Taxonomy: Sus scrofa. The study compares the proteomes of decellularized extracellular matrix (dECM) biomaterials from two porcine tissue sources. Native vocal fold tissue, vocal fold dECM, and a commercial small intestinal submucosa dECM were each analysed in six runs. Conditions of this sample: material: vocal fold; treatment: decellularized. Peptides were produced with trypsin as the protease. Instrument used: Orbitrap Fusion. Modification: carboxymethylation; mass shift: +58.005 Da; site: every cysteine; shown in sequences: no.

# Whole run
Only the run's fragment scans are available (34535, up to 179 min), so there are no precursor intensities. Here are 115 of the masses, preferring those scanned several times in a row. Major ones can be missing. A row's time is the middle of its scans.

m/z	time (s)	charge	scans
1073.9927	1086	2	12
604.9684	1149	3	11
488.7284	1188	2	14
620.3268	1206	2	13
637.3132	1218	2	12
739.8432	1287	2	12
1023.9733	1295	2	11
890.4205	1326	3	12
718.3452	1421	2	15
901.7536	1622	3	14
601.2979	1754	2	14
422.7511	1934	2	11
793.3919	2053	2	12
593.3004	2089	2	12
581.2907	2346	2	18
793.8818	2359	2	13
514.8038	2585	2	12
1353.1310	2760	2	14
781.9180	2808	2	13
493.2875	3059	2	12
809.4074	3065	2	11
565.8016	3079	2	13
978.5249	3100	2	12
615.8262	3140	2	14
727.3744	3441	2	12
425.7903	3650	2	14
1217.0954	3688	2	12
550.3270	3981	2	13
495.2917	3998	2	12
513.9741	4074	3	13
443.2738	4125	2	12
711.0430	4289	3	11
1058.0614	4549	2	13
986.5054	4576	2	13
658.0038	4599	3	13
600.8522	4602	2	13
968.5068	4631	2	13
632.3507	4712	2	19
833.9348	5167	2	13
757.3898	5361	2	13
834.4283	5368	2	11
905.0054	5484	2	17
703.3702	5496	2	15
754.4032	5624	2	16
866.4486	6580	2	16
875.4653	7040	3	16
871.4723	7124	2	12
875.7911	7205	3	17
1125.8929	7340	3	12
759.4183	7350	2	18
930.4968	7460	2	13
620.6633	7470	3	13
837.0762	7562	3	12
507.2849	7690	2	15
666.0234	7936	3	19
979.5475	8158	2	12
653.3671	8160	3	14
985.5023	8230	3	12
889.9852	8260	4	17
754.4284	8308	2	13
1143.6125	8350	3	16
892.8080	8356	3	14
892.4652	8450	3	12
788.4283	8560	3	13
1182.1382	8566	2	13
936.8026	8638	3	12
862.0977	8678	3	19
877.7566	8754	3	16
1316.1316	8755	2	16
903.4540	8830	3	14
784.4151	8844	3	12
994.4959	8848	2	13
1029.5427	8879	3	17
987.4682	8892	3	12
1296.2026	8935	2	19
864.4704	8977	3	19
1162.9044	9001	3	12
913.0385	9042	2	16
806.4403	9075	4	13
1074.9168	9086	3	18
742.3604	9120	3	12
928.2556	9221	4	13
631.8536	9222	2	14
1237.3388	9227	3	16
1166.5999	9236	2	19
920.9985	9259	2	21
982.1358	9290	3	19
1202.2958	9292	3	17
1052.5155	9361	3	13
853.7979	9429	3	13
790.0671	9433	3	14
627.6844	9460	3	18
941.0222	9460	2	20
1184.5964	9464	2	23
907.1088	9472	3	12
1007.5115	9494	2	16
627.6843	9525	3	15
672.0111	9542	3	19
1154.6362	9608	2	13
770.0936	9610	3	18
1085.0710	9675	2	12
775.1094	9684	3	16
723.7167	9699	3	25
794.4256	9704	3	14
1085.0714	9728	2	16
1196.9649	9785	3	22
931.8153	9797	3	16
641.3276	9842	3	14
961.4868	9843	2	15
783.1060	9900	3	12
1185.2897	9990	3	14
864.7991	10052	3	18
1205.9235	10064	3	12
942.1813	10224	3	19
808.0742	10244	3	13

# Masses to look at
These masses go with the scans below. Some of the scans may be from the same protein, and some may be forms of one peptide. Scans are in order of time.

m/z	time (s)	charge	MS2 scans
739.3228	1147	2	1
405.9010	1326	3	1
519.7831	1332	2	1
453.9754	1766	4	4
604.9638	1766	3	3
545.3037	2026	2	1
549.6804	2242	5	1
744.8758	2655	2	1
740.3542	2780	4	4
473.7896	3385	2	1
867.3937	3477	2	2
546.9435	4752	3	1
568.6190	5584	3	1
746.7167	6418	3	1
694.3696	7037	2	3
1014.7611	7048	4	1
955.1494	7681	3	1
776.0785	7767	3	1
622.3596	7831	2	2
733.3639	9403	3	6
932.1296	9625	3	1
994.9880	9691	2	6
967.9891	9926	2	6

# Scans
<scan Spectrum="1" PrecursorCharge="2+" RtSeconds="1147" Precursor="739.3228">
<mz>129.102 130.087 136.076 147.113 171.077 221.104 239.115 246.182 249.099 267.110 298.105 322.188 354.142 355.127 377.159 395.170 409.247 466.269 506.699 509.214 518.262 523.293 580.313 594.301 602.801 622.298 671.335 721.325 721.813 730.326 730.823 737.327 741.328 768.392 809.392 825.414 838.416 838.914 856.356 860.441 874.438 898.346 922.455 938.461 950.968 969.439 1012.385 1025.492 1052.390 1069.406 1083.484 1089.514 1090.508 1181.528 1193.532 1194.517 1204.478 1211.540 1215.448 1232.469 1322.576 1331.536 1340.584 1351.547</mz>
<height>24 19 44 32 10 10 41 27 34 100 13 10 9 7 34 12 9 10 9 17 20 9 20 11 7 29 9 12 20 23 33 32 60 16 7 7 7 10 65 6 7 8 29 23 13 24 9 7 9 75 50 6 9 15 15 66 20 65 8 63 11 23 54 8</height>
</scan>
Matched peaks:
- y1, 147.113
- y2, 246.182
- y3, 409.247
- y4, 466.269
- y5, 523.293
- y6, 580.313
- y7, 741.328
- y8, 856.356
- y9, 969.439
- y10, 1083.484
- y11, 1211.540
- y12, 1340.584
- b2, 267.110
- b3, 395.170
- b4, 509.214
- b5, 622.298
- b6, 737.327
- b7, 898.346
- b9, 1012.385
- b9^2+, 506.699
- b10, 1069.406
- b11, 1232.469
- b12, 1331.536
- y1-18, 129.102
- y1-17, 130.087
- y11-18, 1193.532
- y11-17, 1194.517
- y12-18, 1322.576
- b2-18, 249.099
- b3-18, 377.159
- b10-17, 1052.390
- b11-17, 1215.448
- a2, 239.115
- a5, 594.301
- a11, 1204.478
- prec-18^2+, 730.326
- Y immonium, 136.076
- prec-18^2+ 13C, 730.823
Match: HEQNIDCGGGYVK
Confidence in the match: confident, 99%
Protein: Calreticulin (CALR, P28491)

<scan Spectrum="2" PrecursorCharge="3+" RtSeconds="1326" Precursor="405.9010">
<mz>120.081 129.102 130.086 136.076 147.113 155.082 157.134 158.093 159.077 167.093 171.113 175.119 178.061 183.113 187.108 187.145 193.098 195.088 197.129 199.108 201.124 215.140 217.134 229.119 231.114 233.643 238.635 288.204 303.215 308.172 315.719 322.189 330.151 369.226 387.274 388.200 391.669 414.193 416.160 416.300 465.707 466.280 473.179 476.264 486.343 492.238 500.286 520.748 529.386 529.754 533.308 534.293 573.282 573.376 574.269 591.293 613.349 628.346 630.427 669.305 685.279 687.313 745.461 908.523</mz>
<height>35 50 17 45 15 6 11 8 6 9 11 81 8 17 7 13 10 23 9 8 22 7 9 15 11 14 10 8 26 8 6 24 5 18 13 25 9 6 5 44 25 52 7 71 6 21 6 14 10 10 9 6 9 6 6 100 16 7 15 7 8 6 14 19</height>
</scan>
Matched peaks:
- y1, 175.119
- y2, 303.215
- y3, 416.300
- y4, 529.386
- y5, 630.427
- y5^2+, 315.719
- y6, 745.461
- y7, 908.523
- b2, 171.113
- b3, 308.172
- b6, 687.313
- y1-17, 158.093
- b6-18, 669.305
- int(HYD), 416.160
- int(GHYD), 473.179
- Y immonium, 136.076
Match: LGHYDTLIKR
Confidence in the match: confident, 99%
Protein: Protein S100-A12 (S100A12, P80310)

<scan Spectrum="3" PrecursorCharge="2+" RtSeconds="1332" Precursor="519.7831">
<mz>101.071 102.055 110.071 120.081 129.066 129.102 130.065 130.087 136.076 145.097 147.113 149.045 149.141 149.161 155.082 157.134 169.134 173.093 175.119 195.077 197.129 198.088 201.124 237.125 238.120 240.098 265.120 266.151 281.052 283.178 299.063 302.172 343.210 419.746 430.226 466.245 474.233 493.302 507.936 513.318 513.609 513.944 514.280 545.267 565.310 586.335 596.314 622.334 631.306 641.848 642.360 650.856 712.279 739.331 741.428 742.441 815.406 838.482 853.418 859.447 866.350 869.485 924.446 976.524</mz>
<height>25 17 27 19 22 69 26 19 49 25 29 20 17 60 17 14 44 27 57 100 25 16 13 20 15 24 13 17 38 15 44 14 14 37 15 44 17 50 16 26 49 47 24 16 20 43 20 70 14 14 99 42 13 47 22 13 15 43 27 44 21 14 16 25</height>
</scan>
Matched peaks:
- y1, 175.119
- y3, 343.210
- y5, 513.318
- y6, 642.360
- y7, 741.428
- y8, 838.482
- y8^2+, 419.746
- a2, 173.093
- E immonium, 102.055
Match: AEPVEAVAPR
Confidence in the match: confident, 99%
Protein: Poly [ADP-ribose] polymerase (PARP1, A0A4X1TFK2)

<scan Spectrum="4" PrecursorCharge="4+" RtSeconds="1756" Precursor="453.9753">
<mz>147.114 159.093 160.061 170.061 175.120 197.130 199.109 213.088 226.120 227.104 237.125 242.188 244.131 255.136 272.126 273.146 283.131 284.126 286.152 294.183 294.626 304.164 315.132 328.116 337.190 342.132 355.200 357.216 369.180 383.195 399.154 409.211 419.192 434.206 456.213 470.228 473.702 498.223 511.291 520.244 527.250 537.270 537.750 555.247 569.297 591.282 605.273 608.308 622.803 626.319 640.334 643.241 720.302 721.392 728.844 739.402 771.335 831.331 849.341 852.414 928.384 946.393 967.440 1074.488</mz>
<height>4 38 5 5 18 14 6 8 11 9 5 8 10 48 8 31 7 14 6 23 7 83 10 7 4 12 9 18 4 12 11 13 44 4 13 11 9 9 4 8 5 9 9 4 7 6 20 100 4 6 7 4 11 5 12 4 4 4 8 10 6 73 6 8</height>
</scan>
Matched peaks:
- y1, 175.120
- y2, 304.164
- y3, 419.192
- y4, 605.273
- y5, 720.302
- y6, 849.341
- y7, 946.393
- y7^2+, 473.702
- y8, 1074.488
- y8^2+, 537.750
- y10^2+, 622.803
- y12^2+, 728.844
- b2, 242.188
- b3, 357.216
- b5, 569.297
- b6, 640.334
- b7, 739.402
- y2-18, 286.152
- y4-17^2+, 294.626
- y6-18, 831.331
- y7-18, 928.384
- b7-18, 721.392
- int(PE-28), 199.109
- int(DP), 213.088
- int(PE), 227.104
- int(KD), 244.131
- int(PDA), 284.126
- int(DPD), 328.116
- int(KPE-18), 337.190
- int(PED), 342.132
- int(KPE), 355.200
- int(PDAV), 383.195
- int(DPDA), 399.154
- int(KDPD), 456.213
- int(KPED), 470.228
- int(PDAVK), 511.291
- int(PEDWD), 643.241
- W immonium, 159.093
Match: IKDPDAVKPEDWDER
Confidence in the match: confident, 99%
Protein: Calreticulin (CALR, P28491)

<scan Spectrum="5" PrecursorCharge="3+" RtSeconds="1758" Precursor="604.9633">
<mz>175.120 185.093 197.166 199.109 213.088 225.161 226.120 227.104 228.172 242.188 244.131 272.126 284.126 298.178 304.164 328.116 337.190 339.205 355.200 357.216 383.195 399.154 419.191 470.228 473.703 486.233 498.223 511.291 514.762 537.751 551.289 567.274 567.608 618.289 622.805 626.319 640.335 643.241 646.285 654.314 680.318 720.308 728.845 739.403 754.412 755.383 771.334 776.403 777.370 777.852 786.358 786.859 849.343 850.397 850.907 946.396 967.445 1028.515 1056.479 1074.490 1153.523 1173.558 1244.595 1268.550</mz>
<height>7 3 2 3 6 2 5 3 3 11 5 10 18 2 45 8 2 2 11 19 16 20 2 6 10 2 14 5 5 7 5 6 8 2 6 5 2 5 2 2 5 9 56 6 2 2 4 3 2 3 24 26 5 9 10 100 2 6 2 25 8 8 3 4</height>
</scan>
The same neutral mass as scan 4, at another charge and at about the same time. The peaks in common include that scan's y3, y6, y7, y7^2+, y8, y8^2+, y10^2+ and y12^2+.
Matched peaks:
- y1, 175.120
- y2, 304.164
- y3, 419.191
- y6, 849.343
- y7, 946.396
- y7^2+, 473.703
- y8, 1074.490
- y8^2+, 537.751
- y9, 1173.558
- y10, 1244.595
- y10^2+, 622.805
- y11^2+, 680.318
- y12^2+, 728.845
- y12^3+, 486.233
- y13^2+, 786.358
- y14^3+, 567.274
- b2, 242.188
- b3, 357.216
- b6, 640.335
- b7, 739.403
- y8-18, 1056.479
- y13-17^2+, 777.852
- b2-17, 225.161
- b3-18, 339.205
- b5-18, 551.289
- int(DP-28), 185.093
- int(PE-28), 199.109
- int(DP), 213.088
- int(PE), 227.104
- int(VK), 228.172
- int(KD), 244.131
- int(PDA), 284.126
- int(DPD), 328.116
- int(KPE-18), 337.190
- int(KPE), 355.200
- int(PDAV), 383.195
- int(DPDA), 399.154
- int(KPED), 470.228
- int(PDAVK), 511.291
- int(PEDWD), 643.241
- y14^3+ 13C, 567.608
- y13^2+ 13C, 786.859
Match: IKDPDAVKPEDWDER
Confidence in the match: confident, 99%
Protein: Calreticulin (CALR, P28491)

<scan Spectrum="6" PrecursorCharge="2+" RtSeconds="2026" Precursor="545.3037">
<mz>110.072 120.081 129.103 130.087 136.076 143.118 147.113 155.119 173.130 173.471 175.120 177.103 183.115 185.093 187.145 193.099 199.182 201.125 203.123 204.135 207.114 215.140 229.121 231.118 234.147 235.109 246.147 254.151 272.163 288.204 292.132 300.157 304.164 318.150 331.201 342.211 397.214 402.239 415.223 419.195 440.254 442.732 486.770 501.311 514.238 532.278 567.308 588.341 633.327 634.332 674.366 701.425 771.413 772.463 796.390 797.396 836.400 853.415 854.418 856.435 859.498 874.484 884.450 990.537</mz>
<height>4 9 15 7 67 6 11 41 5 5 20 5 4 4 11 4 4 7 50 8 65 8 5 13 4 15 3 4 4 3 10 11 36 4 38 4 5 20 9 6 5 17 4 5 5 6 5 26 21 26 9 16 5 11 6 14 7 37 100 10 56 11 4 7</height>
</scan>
Matched peaks:
- y1, 147.113
- y2, 234.147
- y3, 331.201
- y4, 402.239
- y5, 501.311
- y6, 588.341
- y7, 701.425
- y8, 772.463
- y9, 859.498
- y10, 990.537
- b2, 231.118
- b3, 318.150
- y1-18, 129.103
- y1-17, 130.087
- y7-18^2+, 342.211
- y10-18^2+, 486.770
- a2, 203.123
- int(SAL-18), 254.151
- int(SAL), 272.163
Match: VMSALSVAPSK
Confidence in the match: confident, 99%
Protein: MICOS complex subunit MIC13 (MICOS13, A1XQR7)
Probable second peptide in the scan: AYGYTLDER/2 at m/z 544.26, with y1 175.120, b2 235.109, b3 292.132, y2 304.164, y3 419.195, y4 532.278, y5 633.327, y6 796.390, y7 853.415

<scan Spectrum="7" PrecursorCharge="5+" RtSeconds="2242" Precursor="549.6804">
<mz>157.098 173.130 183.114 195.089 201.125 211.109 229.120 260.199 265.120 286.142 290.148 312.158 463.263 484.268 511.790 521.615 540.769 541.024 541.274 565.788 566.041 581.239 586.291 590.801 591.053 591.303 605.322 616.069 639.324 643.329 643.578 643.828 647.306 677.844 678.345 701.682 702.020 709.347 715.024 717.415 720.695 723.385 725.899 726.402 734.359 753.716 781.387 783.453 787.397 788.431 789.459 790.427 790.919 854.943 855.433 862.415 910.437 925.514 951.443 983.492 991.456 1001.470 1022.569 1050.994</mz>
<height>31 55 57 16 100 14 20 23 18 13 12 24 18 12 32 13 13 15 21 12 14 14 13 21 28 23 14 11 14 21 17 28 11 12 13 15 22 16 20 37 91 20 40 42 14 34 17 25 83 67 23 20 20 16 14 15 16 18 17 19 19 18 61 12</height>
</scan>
Matched peaks:
- y2, 260.199
- y7, 717.415
- y9, 925.514
- y9^2+, 463.263
- y10, 1022.569
- y10^2+, 511.790
- y14^2+, 725.899
- y14^3+, 484.268
- y15^2+, 790.427
- y16^2+, 854.943
- y18^2+, 983.492
- y19^3+, 701.682
- y20^3+, 720.695
- y21^3+, 753.716
- y22^3+, 787.397
- b2, 157.098
- b3, 286.142
- b17^2+, 910.437
- y19^3+ 13C, 702.020
- y14^2+ 13C, 726.402
Match: GVEVTVGHEQEEGGKWPHAGTAEVIK
Confidence in the match: confident, 99%
Protein: DJ-1/PfpI domain-containing protein (A0A8D0VPR7)

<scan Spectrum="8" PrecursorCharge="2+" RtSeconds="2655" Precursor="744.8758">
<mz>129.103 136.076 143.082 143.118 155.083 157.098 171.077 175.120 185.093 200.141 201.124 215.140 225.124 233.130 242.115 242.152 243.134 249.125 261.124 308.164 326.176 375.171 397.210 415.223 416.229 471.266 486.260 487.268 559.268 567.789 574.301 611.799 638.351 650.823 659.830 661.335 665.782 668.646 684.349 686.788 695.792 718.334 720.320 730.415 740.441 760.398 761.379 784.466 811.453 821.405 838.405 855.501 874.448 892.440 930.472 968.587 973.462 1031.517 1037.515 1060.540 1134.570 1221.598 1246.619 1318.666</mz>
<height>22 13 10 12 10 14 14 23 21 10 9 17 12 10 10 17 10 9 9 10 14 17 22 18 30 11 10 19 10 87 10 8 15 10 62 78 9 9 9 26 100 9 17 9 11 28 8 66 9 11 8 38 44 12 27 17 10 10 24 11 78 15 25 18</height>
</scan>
Matched peaks:
- y1, 175.120
- y4, 416.229
- y5, 487.268
- y6, 574.301
- y7, 661.335
- y8, 760.398
- y9, 874.448
- y10, 1037.515
- y11, 1134.570
- y11^2+, 567.789
- y12, 1221.598
- y13^2+, 659.830
- y13-18^2+, 650.823
- a2, 143.118
- int(PG), 155.083
- int(PS-28), 157.098
- int(PS), 185.093
- int(PY-28), 233.130
- int(PGS), 242.115
- int(PY), 261.124
- int(PYN), 375.171
- Y immonium, 136.076
Match: GLPSPYNVSSAPGSR
Confidence in the match: confident, 99%
Protein: Desmoplakin (A0A480EUM4)

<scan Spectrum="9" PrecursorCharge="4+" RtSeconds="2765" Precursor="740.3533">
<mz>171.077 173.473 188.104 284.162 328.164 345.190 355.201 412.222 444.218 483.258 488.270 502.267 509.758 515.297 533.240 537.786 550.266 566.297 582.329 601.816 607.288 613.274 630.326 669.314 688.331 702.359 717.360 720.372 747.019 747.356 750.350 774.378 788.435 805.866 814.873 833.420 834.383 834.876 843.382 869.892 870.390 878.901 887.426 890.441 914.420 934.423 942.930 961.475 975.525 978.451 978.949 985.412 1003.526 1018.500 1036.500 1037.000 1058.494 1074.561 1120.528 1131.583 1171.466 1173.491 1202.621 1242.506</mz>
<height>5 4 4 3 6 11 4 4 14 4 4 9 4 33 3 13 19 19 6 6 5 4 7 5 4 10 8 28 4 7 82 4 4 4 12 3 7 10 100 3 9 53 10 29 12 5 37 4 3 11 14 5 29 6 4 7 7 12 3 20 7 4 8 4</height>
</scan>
Matched peaks: -
Match: not identified

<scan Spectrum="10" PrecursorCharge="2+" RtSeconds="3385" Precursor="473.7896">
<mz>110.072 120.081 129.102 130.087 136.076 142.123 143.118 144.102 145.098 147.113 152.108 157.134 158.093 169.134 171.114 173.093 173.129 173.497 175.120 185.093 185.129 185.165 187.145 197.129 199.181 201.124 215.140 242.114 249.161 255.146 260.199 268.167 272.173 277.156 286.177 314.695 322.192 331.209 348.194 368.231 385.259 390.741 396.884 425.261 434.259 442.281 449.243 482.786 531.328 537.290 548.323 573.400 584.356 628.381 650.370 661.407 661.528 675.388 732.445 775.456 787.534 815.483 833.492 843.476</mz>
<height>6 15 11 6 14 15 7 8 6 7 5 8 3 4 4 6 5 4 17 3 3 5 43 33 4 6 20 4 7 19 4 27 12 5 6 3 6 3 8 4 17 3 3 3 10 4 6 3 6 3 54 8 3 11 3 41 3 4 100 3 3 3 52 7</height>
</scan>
Matched peaks:
- y1, 175.120
- y2, 272.173
- y3, 385.259
- y4, 548.323
- y5, 661.407
- y5^2+, 331.209
- y6, 732.445
- y7, 833.492
- b2, 215.140
- b3, 286.177
- y1-17, 158.093
- y2-17, 255.146
- y3-17, 368.231
- y7-18, 815.483
- b2-18, 197.129
- b3-18, 268.167
- a2, 187.145
- int(TA-28), 145.098
- int(AL-28), 157.134
- int(TA), 173.093
- int(AL), 185.129
- int(LY-28), 249.161
- int(LY), 277.156
- int(ALY), 348.194
- int(TALY), 449.243
- Y immonium, 136.076
Match: ITALYLPR
Confidence in the match: confident, 99%
Protein: Serpin A3-8 (LOC100153899, A0A8D1GJ40)

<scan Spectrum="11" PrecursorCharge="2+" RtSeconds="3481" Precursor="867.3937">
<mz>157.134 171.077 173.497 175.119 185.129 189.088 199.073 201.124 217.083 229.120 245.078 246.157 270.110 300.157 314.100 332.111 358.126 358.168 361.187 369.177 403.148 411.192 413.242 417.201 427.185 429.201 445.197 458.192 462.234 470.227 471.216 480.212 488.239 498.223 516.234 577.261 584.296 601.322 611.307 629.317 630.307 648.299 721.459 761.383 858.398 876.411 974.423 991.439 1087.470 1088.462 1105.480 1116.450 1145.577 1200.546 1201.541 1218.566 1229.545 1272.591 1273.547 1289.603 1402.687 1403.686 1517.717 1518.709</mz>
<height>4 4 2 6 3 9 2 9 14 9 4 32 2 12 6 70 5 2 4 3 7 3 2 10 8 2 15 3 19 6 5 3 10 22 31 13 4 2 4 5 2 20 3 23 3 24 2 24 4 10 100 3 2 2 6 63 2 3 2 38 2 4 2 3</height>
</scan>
Matched peaks:
- y1, 175.119
- y2, 246.157
- y3, 361.187
- y4, 462.234
- y5, 577.261
- y6, 648.299
- y7, 761.383
- y8, 876.411
- y9, 991.439
- y10, 1105.480
- y11, 1218.566
- y12, 1289.603
- y13, 1402.687
- y14, 1517.717
- b2, 217.083
- b3, 332.111
- b4, 445.197
- b5, 516.234
- b6, 629.317
- y10-18, 1087.470
- y10-17, 1088.462
- y11-18, 1200.546
- y11-17, 1201.541
- b2-18, 199.073
- b3-18, 314.100
- b4-18, 427.185
- b5-18, 498.223
- b6-18, 611.307
- a2, 189.088
- a4, 417.201
- a5, 488.239
- a6, 601.322
- int(LA-28), 157.134
- int(LA), 185.129
- int(DL-28), 201.124
- int(DL), 229.120
- int(ED), 245.078
- int(DLA), 300.157
- int(ADTD), 403.148
- int(DLAI), 413.242
- int(EDLA), 429.201
- int(INDD), 458.192
- y13 13C, 1403.686
- y14 13C, 1518.709
Match: SEDLAINDDLADTDAR
Confidence in the match: confident, 99%
Protein: Annexin A1 (ANXA1, P19619)

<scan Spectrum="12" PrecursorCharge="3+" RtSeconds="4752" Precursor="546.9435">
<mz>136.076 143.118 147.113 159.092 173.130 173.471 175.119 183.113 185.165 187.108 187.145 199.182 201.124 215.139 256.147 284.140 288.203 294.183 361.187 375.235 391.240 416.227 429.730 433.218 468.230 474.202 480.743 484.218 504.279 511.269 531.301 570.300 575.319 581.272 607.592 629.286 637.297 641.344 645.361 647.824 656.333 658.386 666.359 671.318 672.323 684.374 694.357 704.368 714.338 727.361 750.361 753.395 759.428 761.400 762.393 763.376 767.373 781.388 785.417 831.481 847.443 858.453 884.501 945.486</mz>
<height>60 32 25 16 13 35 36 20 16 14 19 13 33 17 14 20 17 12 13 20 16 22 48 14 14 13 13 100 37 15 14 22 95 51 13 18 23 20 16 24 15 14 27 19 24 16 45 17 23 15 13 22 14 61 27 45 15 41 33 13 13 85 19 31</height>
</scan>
Matched peaks:
- y1, 175.119
- y3, 375.235
- y4, 504.279
- y5, 575.319
- y6, 761.400
- y7, 858.453
- y7^2+, 429.730
- y8, 945.486
- b4, 484.218
- b5, 581.272
- b6, 694.357
- b7, 781.388
- y13-18^2+, 753.395
- b7-18, 763.376
- a6, 666.359
- int(LS-28), 173.130
- int(LS-18), 183.113
- int(LS), 201.124
- int(PW-28), 256.147
- int(PW), 284.140
- W immonium, 159.092
Match: DRPDPLSPWAELSR
Confidence in the match: confident, 99%
Protein: PBX homeobox interacting protein 1 (PBXIP1, A0A8D1LQX8)

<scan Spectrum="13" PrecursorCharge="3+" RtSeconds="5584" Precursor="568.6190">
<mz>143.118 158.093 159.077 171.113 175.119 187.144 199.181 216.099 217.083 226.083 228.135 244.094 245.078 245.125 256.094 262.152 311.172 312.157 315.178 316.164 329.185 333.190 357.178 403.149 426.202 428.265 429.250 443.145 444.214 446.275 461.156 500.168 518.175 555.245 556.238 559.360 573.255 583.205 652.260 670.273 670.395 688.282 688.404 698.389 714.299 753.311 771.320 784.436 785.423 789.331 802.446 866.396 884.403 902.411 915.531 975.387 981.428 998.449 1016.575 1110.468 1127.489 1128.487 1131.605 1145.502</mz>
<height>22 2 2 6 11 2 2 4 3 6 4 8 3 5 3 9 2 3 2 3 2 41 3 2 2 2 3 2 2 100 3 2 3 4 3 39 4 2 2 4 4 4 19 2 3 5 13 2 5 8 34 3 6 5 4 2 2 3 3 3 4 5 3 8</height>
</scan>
Matched peaks:
- y1, 175.119
- y2, 262.152
- y3, 333.190
- y4, 446.275
- y5, 559.360
- y6, 688.404
- y7, 802.446
- y8, 915.531
- y9, 1016.575
- y10, 1131.605
- b2, 171.113
- b3, 228.135
- b4, 329.185
- b5, 444.214
- b6, 573.255
- b7, 688.282
- b8, 789.331
- b9, 902.411
- b11, 1145.502
- y1-17, 158.093
- y2-17, 245.125
- y3-18, 315.178
- y3-17, 316.164
- y4-18, 428.265
- y4-17, 429.250
- y6-18, 670.395
- y7-18, 784.436
- y7-17, 785.423
- b4-18, 311.172
- b5-18, 426.202
- b6-18, 555.245
- b7-18, 670.273
- b8-18, 771.320
- b9-18, 884.403
- b10-18, 998.449
- b11-18, 1127.489
- a2, 143.118
- int(GT), 159.077
- int(NE-28), 216.099
- int(TD), 217.083
- int(NE-18), 226.083
- int(NE), 244.094
- int(DE), 245.078
- int(LNE), 357.178
- int(GTDE), 403.149
- int(TDED), 461.156
- b11-18 13C, 1128.487
Match: GLGTDEDTLNEILASR
Confidence in the match: confident, 99%
Protein: Annexin A1 (ANXA1, P19619)

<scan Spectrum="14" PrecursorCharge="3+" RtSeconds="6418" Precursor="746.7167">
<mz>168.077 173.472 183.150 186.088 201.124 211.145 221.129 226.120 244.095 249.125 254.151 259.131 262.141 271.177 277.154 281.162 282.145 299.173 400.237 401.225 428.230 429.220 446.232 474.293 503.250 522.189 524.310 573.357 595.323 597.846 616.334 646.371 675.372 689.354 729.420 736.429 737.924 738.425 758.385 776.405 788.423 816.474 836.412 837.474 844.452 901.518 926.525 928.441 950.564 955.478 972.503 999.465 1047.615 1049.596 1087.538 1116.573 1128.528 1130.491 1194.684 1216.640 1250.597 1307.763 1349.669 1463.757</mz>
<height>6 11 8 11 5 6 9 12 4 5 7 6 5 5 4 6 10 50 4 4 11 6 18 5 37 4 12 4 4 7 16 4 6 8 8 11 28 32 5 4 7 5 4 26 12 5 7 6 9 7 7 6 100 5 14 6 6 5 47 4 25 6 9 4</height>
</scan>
Matched peaks:
- y2, 262.141
- y4, 446.232
- y5, 503.250
- y6, 616.334
- y7, 729.420
- y8, 844.452
- y9, 972.503
- y10, 1087.538
- y11, 1250.597
- y12, 1349.669
- b6, 429.220
- b9, 776.405
- y9-17, 955.478
- b3-18, 226.120
- b8-18, 595.323
- b9-18, 758.385
- int(AGG), 186.088
- int(GGAI), 299.173
- int(YDQD), 522.189
Match: GSVAGGAIYLVYDQDLLGPSDK
Confidence in the match: confident, 99%
Protein: a variant or close relative of MICOS complex subunit MIC13 (MICOS13, A1XQR7)

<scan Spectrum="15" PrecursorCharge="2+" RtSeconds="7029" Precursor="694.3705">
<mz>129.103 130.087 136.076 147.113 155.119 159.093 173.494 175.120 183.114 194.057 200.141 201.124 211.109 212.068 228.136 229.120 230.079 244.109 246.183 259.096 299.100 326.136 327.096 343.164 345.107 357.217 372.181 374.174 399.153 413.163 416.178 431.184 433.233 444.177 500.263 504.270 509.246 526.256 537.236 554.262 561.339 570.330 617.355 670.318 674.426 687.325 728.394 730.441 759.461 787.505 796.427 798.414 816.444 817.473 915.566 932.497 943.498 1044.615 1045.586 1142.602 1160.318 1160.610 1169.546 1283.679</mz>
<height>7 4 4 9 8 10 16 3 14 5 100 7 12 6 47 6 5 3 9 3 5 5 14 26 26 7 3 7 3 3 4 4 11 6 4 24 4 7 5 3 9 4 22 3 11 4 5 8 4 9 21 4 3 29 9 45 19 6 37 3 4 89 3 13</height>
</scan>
Matched peaks:
- y1, 175.120
- y8, 932.497
- y9, 1045.586
- y10, 1160.610
- b2, 228.136
- b3, 343.164
- y10-18, 1142.602
- b2-17, 211.109
- b3-17, 326.136
- a2, 200.141
- int(LS-18), 183.114
- int(LS), 201.124
- int(DL), 229.120
Match: QVDLHPEPLSPR
Confidence in the match: likely, 75%
Not ruled out: VQDLHPEPLSPR (unlikely, 5%)
The peaks leave doubt about the order of one residue pair.
Protein: IF rod domain-containing protein (A0A8D1BNP6), if the peptide is right

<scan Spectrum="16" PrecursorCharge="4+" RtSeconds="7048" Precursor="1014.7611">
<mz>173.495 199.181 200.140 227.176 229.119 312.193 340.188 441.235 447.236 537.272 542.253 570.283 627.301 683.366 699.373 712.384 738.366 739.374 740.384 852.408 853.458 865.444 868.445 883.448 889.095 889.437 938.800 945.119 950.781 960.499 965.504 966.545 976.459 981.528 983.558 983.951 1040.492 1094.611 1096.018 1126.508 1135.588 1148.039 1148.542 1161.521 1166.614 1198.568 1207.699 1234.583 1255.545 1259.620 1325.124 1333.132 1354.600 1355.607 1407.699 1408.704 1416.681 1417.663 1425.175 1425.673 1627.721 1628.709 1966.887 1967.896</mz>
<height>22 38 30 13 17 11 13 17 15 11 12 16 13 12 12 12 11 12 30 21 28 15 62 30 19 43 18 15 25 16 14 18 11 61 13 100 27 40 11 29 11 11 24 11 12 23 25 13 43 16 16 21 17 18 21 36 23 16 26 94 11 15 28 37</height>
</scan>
Matched peaks:
- y3, 447.236
- y5, 738.366
- y6, 852.408
- y8, 1126.508
- y9, 1255.545
- y10, 1354.600
- y11, 1425.673
- y13, 1627.721
- y16, 1966.887
- y16^2+, 983.951
- y17^2+, 1040.492
- y19^2+, 1148.039
- y20^2+, 1198.568
- y23^2+, 1333.132
- y23^3+, 889.095
- y25^2+, 1425.175
- b2, 227.176
- b8, 853.458
- b9, 966.545
- b10, 1094.611
- b11, 1207.699
- y18-17^2+, 1096.018
- y25-17^2+, 1416.681
- a2, 199.181
- int(VE), 229.119
- int(IPT), 312.193
- int(PLE), 340.188
- int(PTLE), 441.235
- int(PTLEE), 570.283
- int(PTLEEG), 627.301
- y23^3+ 13C, 889.437
- y19^2+ 13C, 1148.542
- y10 13C, 1355.607
- y16 13C, 1967.896
Match: IIPTLEEGLQLPSPTATSQLPLESDAVECLNYQHYK
Confidence in the match: confident, 99%
Protein: Heterogeneous nuclear ribonucleoprotein K (HNRNPK, A0A8D0RY22)

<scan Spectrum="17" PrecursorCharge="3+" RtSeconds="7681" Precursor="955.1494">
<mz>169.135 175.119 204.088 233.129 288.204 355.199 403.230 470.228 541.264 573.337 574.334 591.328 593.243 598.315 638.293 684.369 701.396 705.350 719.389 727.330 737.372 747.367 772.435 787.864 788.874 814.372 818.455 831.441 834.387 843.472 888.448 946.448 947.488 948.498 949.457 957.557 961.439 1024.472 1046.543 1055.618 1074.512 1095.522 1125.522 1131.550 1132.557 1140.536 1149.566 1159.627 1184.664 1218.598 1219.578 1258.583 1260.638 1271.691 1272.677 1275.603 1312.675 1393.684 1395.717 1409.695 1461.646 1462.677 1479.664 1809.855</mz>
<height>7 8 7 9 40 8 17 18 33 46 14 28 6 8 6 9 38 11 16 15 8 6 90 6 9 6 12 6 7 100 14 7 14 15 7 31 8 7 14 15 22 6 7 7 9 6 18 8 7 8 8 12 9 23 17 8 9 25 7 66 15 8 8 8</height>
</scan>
Matched peaks:
- y1, 175.119
- y2, 288.204
- y3, 403.230
- y5, 573.337
- y6, 701.396
- y7, 772.435
- y8, 843.472
- y10, 1055.618
- y11, 1184.664
- y12, 1271.691
- b5, 470.228
- b6, 541.264
- b8, 727.330
- b10, 961.439
- b11, 1074.512
- b12, 1131.550
- b16, 1479.664
- y6-17, 684.369
- b16-18, 1461.646
- int(P[+15.9949]GLA), 355.199
- b12 13C, 1132.557
Match: GEP[+15.9949]GLAGESFLGSSSSISEVLAAQGLDLR
Confidence in the match: likely, 70%
Protein: Collagen alpha-1(XVII) chain (COL17A1, A0A8D1XJB9), if the peptide is right

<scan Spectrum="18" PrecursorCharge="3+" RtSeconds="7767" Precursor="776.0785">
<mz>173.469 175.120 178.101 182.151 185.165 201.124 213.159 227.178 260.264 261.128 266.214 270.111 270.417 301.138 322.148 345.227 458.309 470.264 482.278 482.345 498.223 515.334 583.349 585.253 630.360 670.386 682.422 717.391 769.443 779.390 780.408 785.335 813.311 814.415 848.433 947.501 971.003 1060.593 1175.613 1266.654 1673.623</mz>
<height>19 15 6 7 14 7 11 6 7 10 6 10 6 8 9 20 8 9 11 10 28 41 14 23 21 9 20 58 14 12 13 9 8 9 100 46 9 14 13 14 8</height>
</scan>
Matched peaks:
- y1, 175.120
- y3, 345.227
- y4, 458.309
- y5, 515.334
- y6, 630.360
- y7, 717.391
- y8, 848.433
- y9, 947.501
- y10, 1060.593
- y11, 1175.613
- y15^2+, 779.390
- b2, 213.159
- b5, 470.264
- b6, 583.349
- b7, 682.422
- b8, 769.443
- b13, 1266.654
- y16-17^2+, 814.415
- a2, 185.165
- int(PGD), 270.111
- int(PGDLD), 498.223
Match: LVEAGIVSPGDLDLVMSDGLGLR
Confidence in the match: confident, 99%
Protein: a variant or close relative of Lambda-crystallin homolog (CRYL1, Q8SQ26)

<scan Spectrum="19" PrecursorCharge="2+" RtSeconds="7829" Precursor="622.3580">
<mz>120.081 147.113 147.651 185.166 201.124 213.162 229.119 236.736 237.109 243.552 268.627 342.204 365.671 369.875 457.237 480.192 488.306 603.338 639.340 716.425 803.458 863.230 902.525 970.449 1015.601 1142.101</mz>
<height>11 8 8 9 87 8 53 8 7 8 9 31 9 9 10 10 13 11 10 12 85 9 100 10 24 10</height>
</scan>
Matched peaks:
- y1, 147.113
- y4, 488.306
- y5, 603.338
- y6, 716.425
- y7, 803.458
- y8, 902.525
- y9, 1015.601
- b2, 229.119
- b3, 342.204
- a2, 201.124
- int(IV-28), 185.166
- int(IV), 213.162
Match: DLIVSLDDLLK
Confidence in the match: confident, 99%
Protein: Adhesion G protein-coupled receptor E5 (ADGRE5, A0A8D0S5B8)

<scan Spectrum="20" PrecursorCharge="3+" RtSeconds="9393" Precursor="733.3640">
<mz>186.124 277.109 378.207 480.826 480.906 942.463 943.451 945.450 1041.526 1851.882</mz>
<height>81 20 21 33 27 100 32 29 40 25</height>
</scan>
Matched peaks:
- b10, 942.463
Match: GEKVGGMP[+15.9949]GIGEKGEP[+15.9949]GKP[+15.9949]GP[+15.9949]R
Confidence in the match: unlikely, 15%
Not ruled out: GEKVGGM[+15.9949]P[+15.9949]GIGEKGEP[+15.9949]GKP[+15.9949]GPR (unlikely, 15%)
Localization is not certain.
Protein: Collagen IV NC1 domain-containing protein (A0A8D0MPW9), if the peptide is right

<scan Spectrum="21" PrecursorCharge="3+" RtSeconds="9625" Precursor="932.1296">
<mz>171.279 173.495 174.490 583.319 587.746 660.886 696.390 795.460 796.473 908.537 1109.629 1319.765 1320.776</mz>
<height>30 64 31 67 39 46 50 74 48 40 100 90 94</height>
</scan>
Matched peaks:
- y5, 583.319
- y6, 696.390
- y7, 795.460
- y8, 908.537
- y10, 1109.629
- y12, 1319.765
- y12 13C, 1320.776
Match: WENPLMGWSSTADPLSNLVLTFSTK
Confidence in the match: probable, 90%
Protein: NADH dehydrogenase [ubiquinone] iron-sulfur protein 4, mitochondrial (G8IFA6)

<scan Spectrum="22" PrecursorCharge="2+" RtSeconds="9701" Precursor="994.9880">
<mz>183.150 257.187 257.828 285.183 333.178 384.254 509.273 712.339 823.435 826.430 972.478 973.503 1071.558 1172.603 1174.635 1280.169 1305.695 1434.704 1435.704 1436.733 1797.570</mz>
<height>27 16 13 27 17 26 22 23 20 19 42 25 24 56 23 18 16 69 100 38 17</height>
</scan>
Matched peaks: -
Match: no reliable match

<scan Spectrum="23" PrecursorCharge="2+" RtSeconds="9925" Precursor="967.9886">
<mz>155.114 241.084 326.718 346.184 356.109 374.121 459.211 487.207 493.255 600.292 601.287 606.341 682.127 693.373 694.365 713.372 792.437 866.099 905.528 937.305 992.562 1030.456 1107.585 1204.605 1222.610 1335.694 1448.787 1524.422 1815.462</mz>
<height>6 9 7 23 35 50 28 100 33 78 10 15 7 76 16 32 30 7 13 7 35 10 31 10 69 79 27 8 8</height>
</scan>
Matched peaks:
- y3, 346.184
- y4, 493.255
- y5, 606.341
- y6, 693.373
- y7, 792.437
- y8, 905.528
- y9, 992.562
- y10, 1107.585
- y11, 1222.610
- y12, 1335.694
- y13, 1448.787
- b3, 374.121
- b4, 487.207
- b5, 600.292
- b6, 713.372
- b9, 1030.456
- y11-18, 1204.605
- b2-18, 241.084
- b3-18, 356.109
- a4, 459.211
Match: [+27.9949]-ETDLLLDDSLVSLFGNR
Confidence in the match: probable, 90%
Protein: Peroxiredoxin-5 (PRDX5, A0A8D0VPF4)

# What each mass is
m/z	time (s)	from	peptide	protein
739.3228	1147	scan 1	HEQNIDCGGGYVK	CALR
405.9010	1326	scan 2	LGHYDTLIKR	S100A12
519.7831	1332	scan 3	AEPVEAVAPR	PARP1
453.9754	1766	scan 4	IKDPDAVKPEDWDER	CALR
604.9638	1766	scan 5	IKDPDAVKPEDWDER	CALR
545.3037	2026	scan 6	VMSALSVAPSK	MICOS13
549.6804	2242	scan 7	GVEVTVGHEQEEGGKWPHAGTAEVIK	DJ-1/PfpI domain-containing protein (A0A8D0VPR7)
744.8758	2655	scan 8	GLPSPYNVSSAPGSR	Desmoplakin (A0A480EUM4)
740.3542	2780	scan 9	not assigned	-
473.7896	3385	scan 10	ITALYLPR	Serpin A3-8 (A0A8D1GJ40)
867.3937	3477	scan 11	SEDLAINDDLADTDAR	ANXA1
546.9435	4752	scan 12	DRPDPLSPWAELSR	PBXIP1
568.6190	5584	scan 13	GLGTDEDTLNEILASR	ANXA1
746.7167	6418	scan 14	GSVAGGAIYLVYDQDLLGPSDK	a variant or close relative of MICOS13
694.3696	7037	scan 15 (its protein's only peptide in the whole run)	QVDLHPEPLSPR (uncertain)	IF rod domain-containing protein (A0A8D1BNP6), if the peptide is right (rests on one peptide)
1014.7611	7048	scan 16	IIPTLEEGLQLPSPTATSQLPLESDAVECLNYQHYK	HNRNPK
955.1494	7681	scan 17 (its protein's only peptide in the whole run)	GEP[+15.9949]GLAGESFLGSSSSISEVLAAQGLDLR (uncertain)	COL17A1, if the peptide is right (rests on one peptide)
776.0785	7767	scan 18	LVEAGIVSPGDLDLVMSDGLGLR	a variant or close relative of CRYL1
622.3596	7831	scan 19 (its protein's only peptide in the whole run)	DLIVSLDDLLK	ADGRE5 (rests on one peptide)
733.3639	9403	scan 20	GEKVGGMP[+15.9949]GIGEKGEP[+15.9949]GKP[+15.9949]GP[+15.9949]R (only a guess)	Collagen IV NC1 domain-containing protein (A0A8D0MPW9), if the peptide is right
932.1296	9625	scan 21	WENPLMGWSSTADPLSNLVLTFSTK	NADH dehydrogenase [ubiquinone] iron-sulfur protein 4, mitochondrial (G8IFA6)
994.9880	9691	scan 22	not assigned	-
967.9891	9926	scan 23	[+27.9949]-ETDLLLDDSLVSLFGNR	PRDX5

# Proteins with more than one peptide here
- Scans 1, 4 and 5: 2 peptides of Calreticulin (CALR, P28491). These scans cover residues 99-111 and 208-222 of its 417 residues.
- Scans 6 and 14: 2 peptides of MICOS complex subunit MIC13 (MICOS13, A1XQR7) or of its close relatives.
- Scans 11 and 13: 2 peptides of Annexin A1 (ANXA1, P19619). These scans cover residues 129-144 and 189-204 of its 346 residues.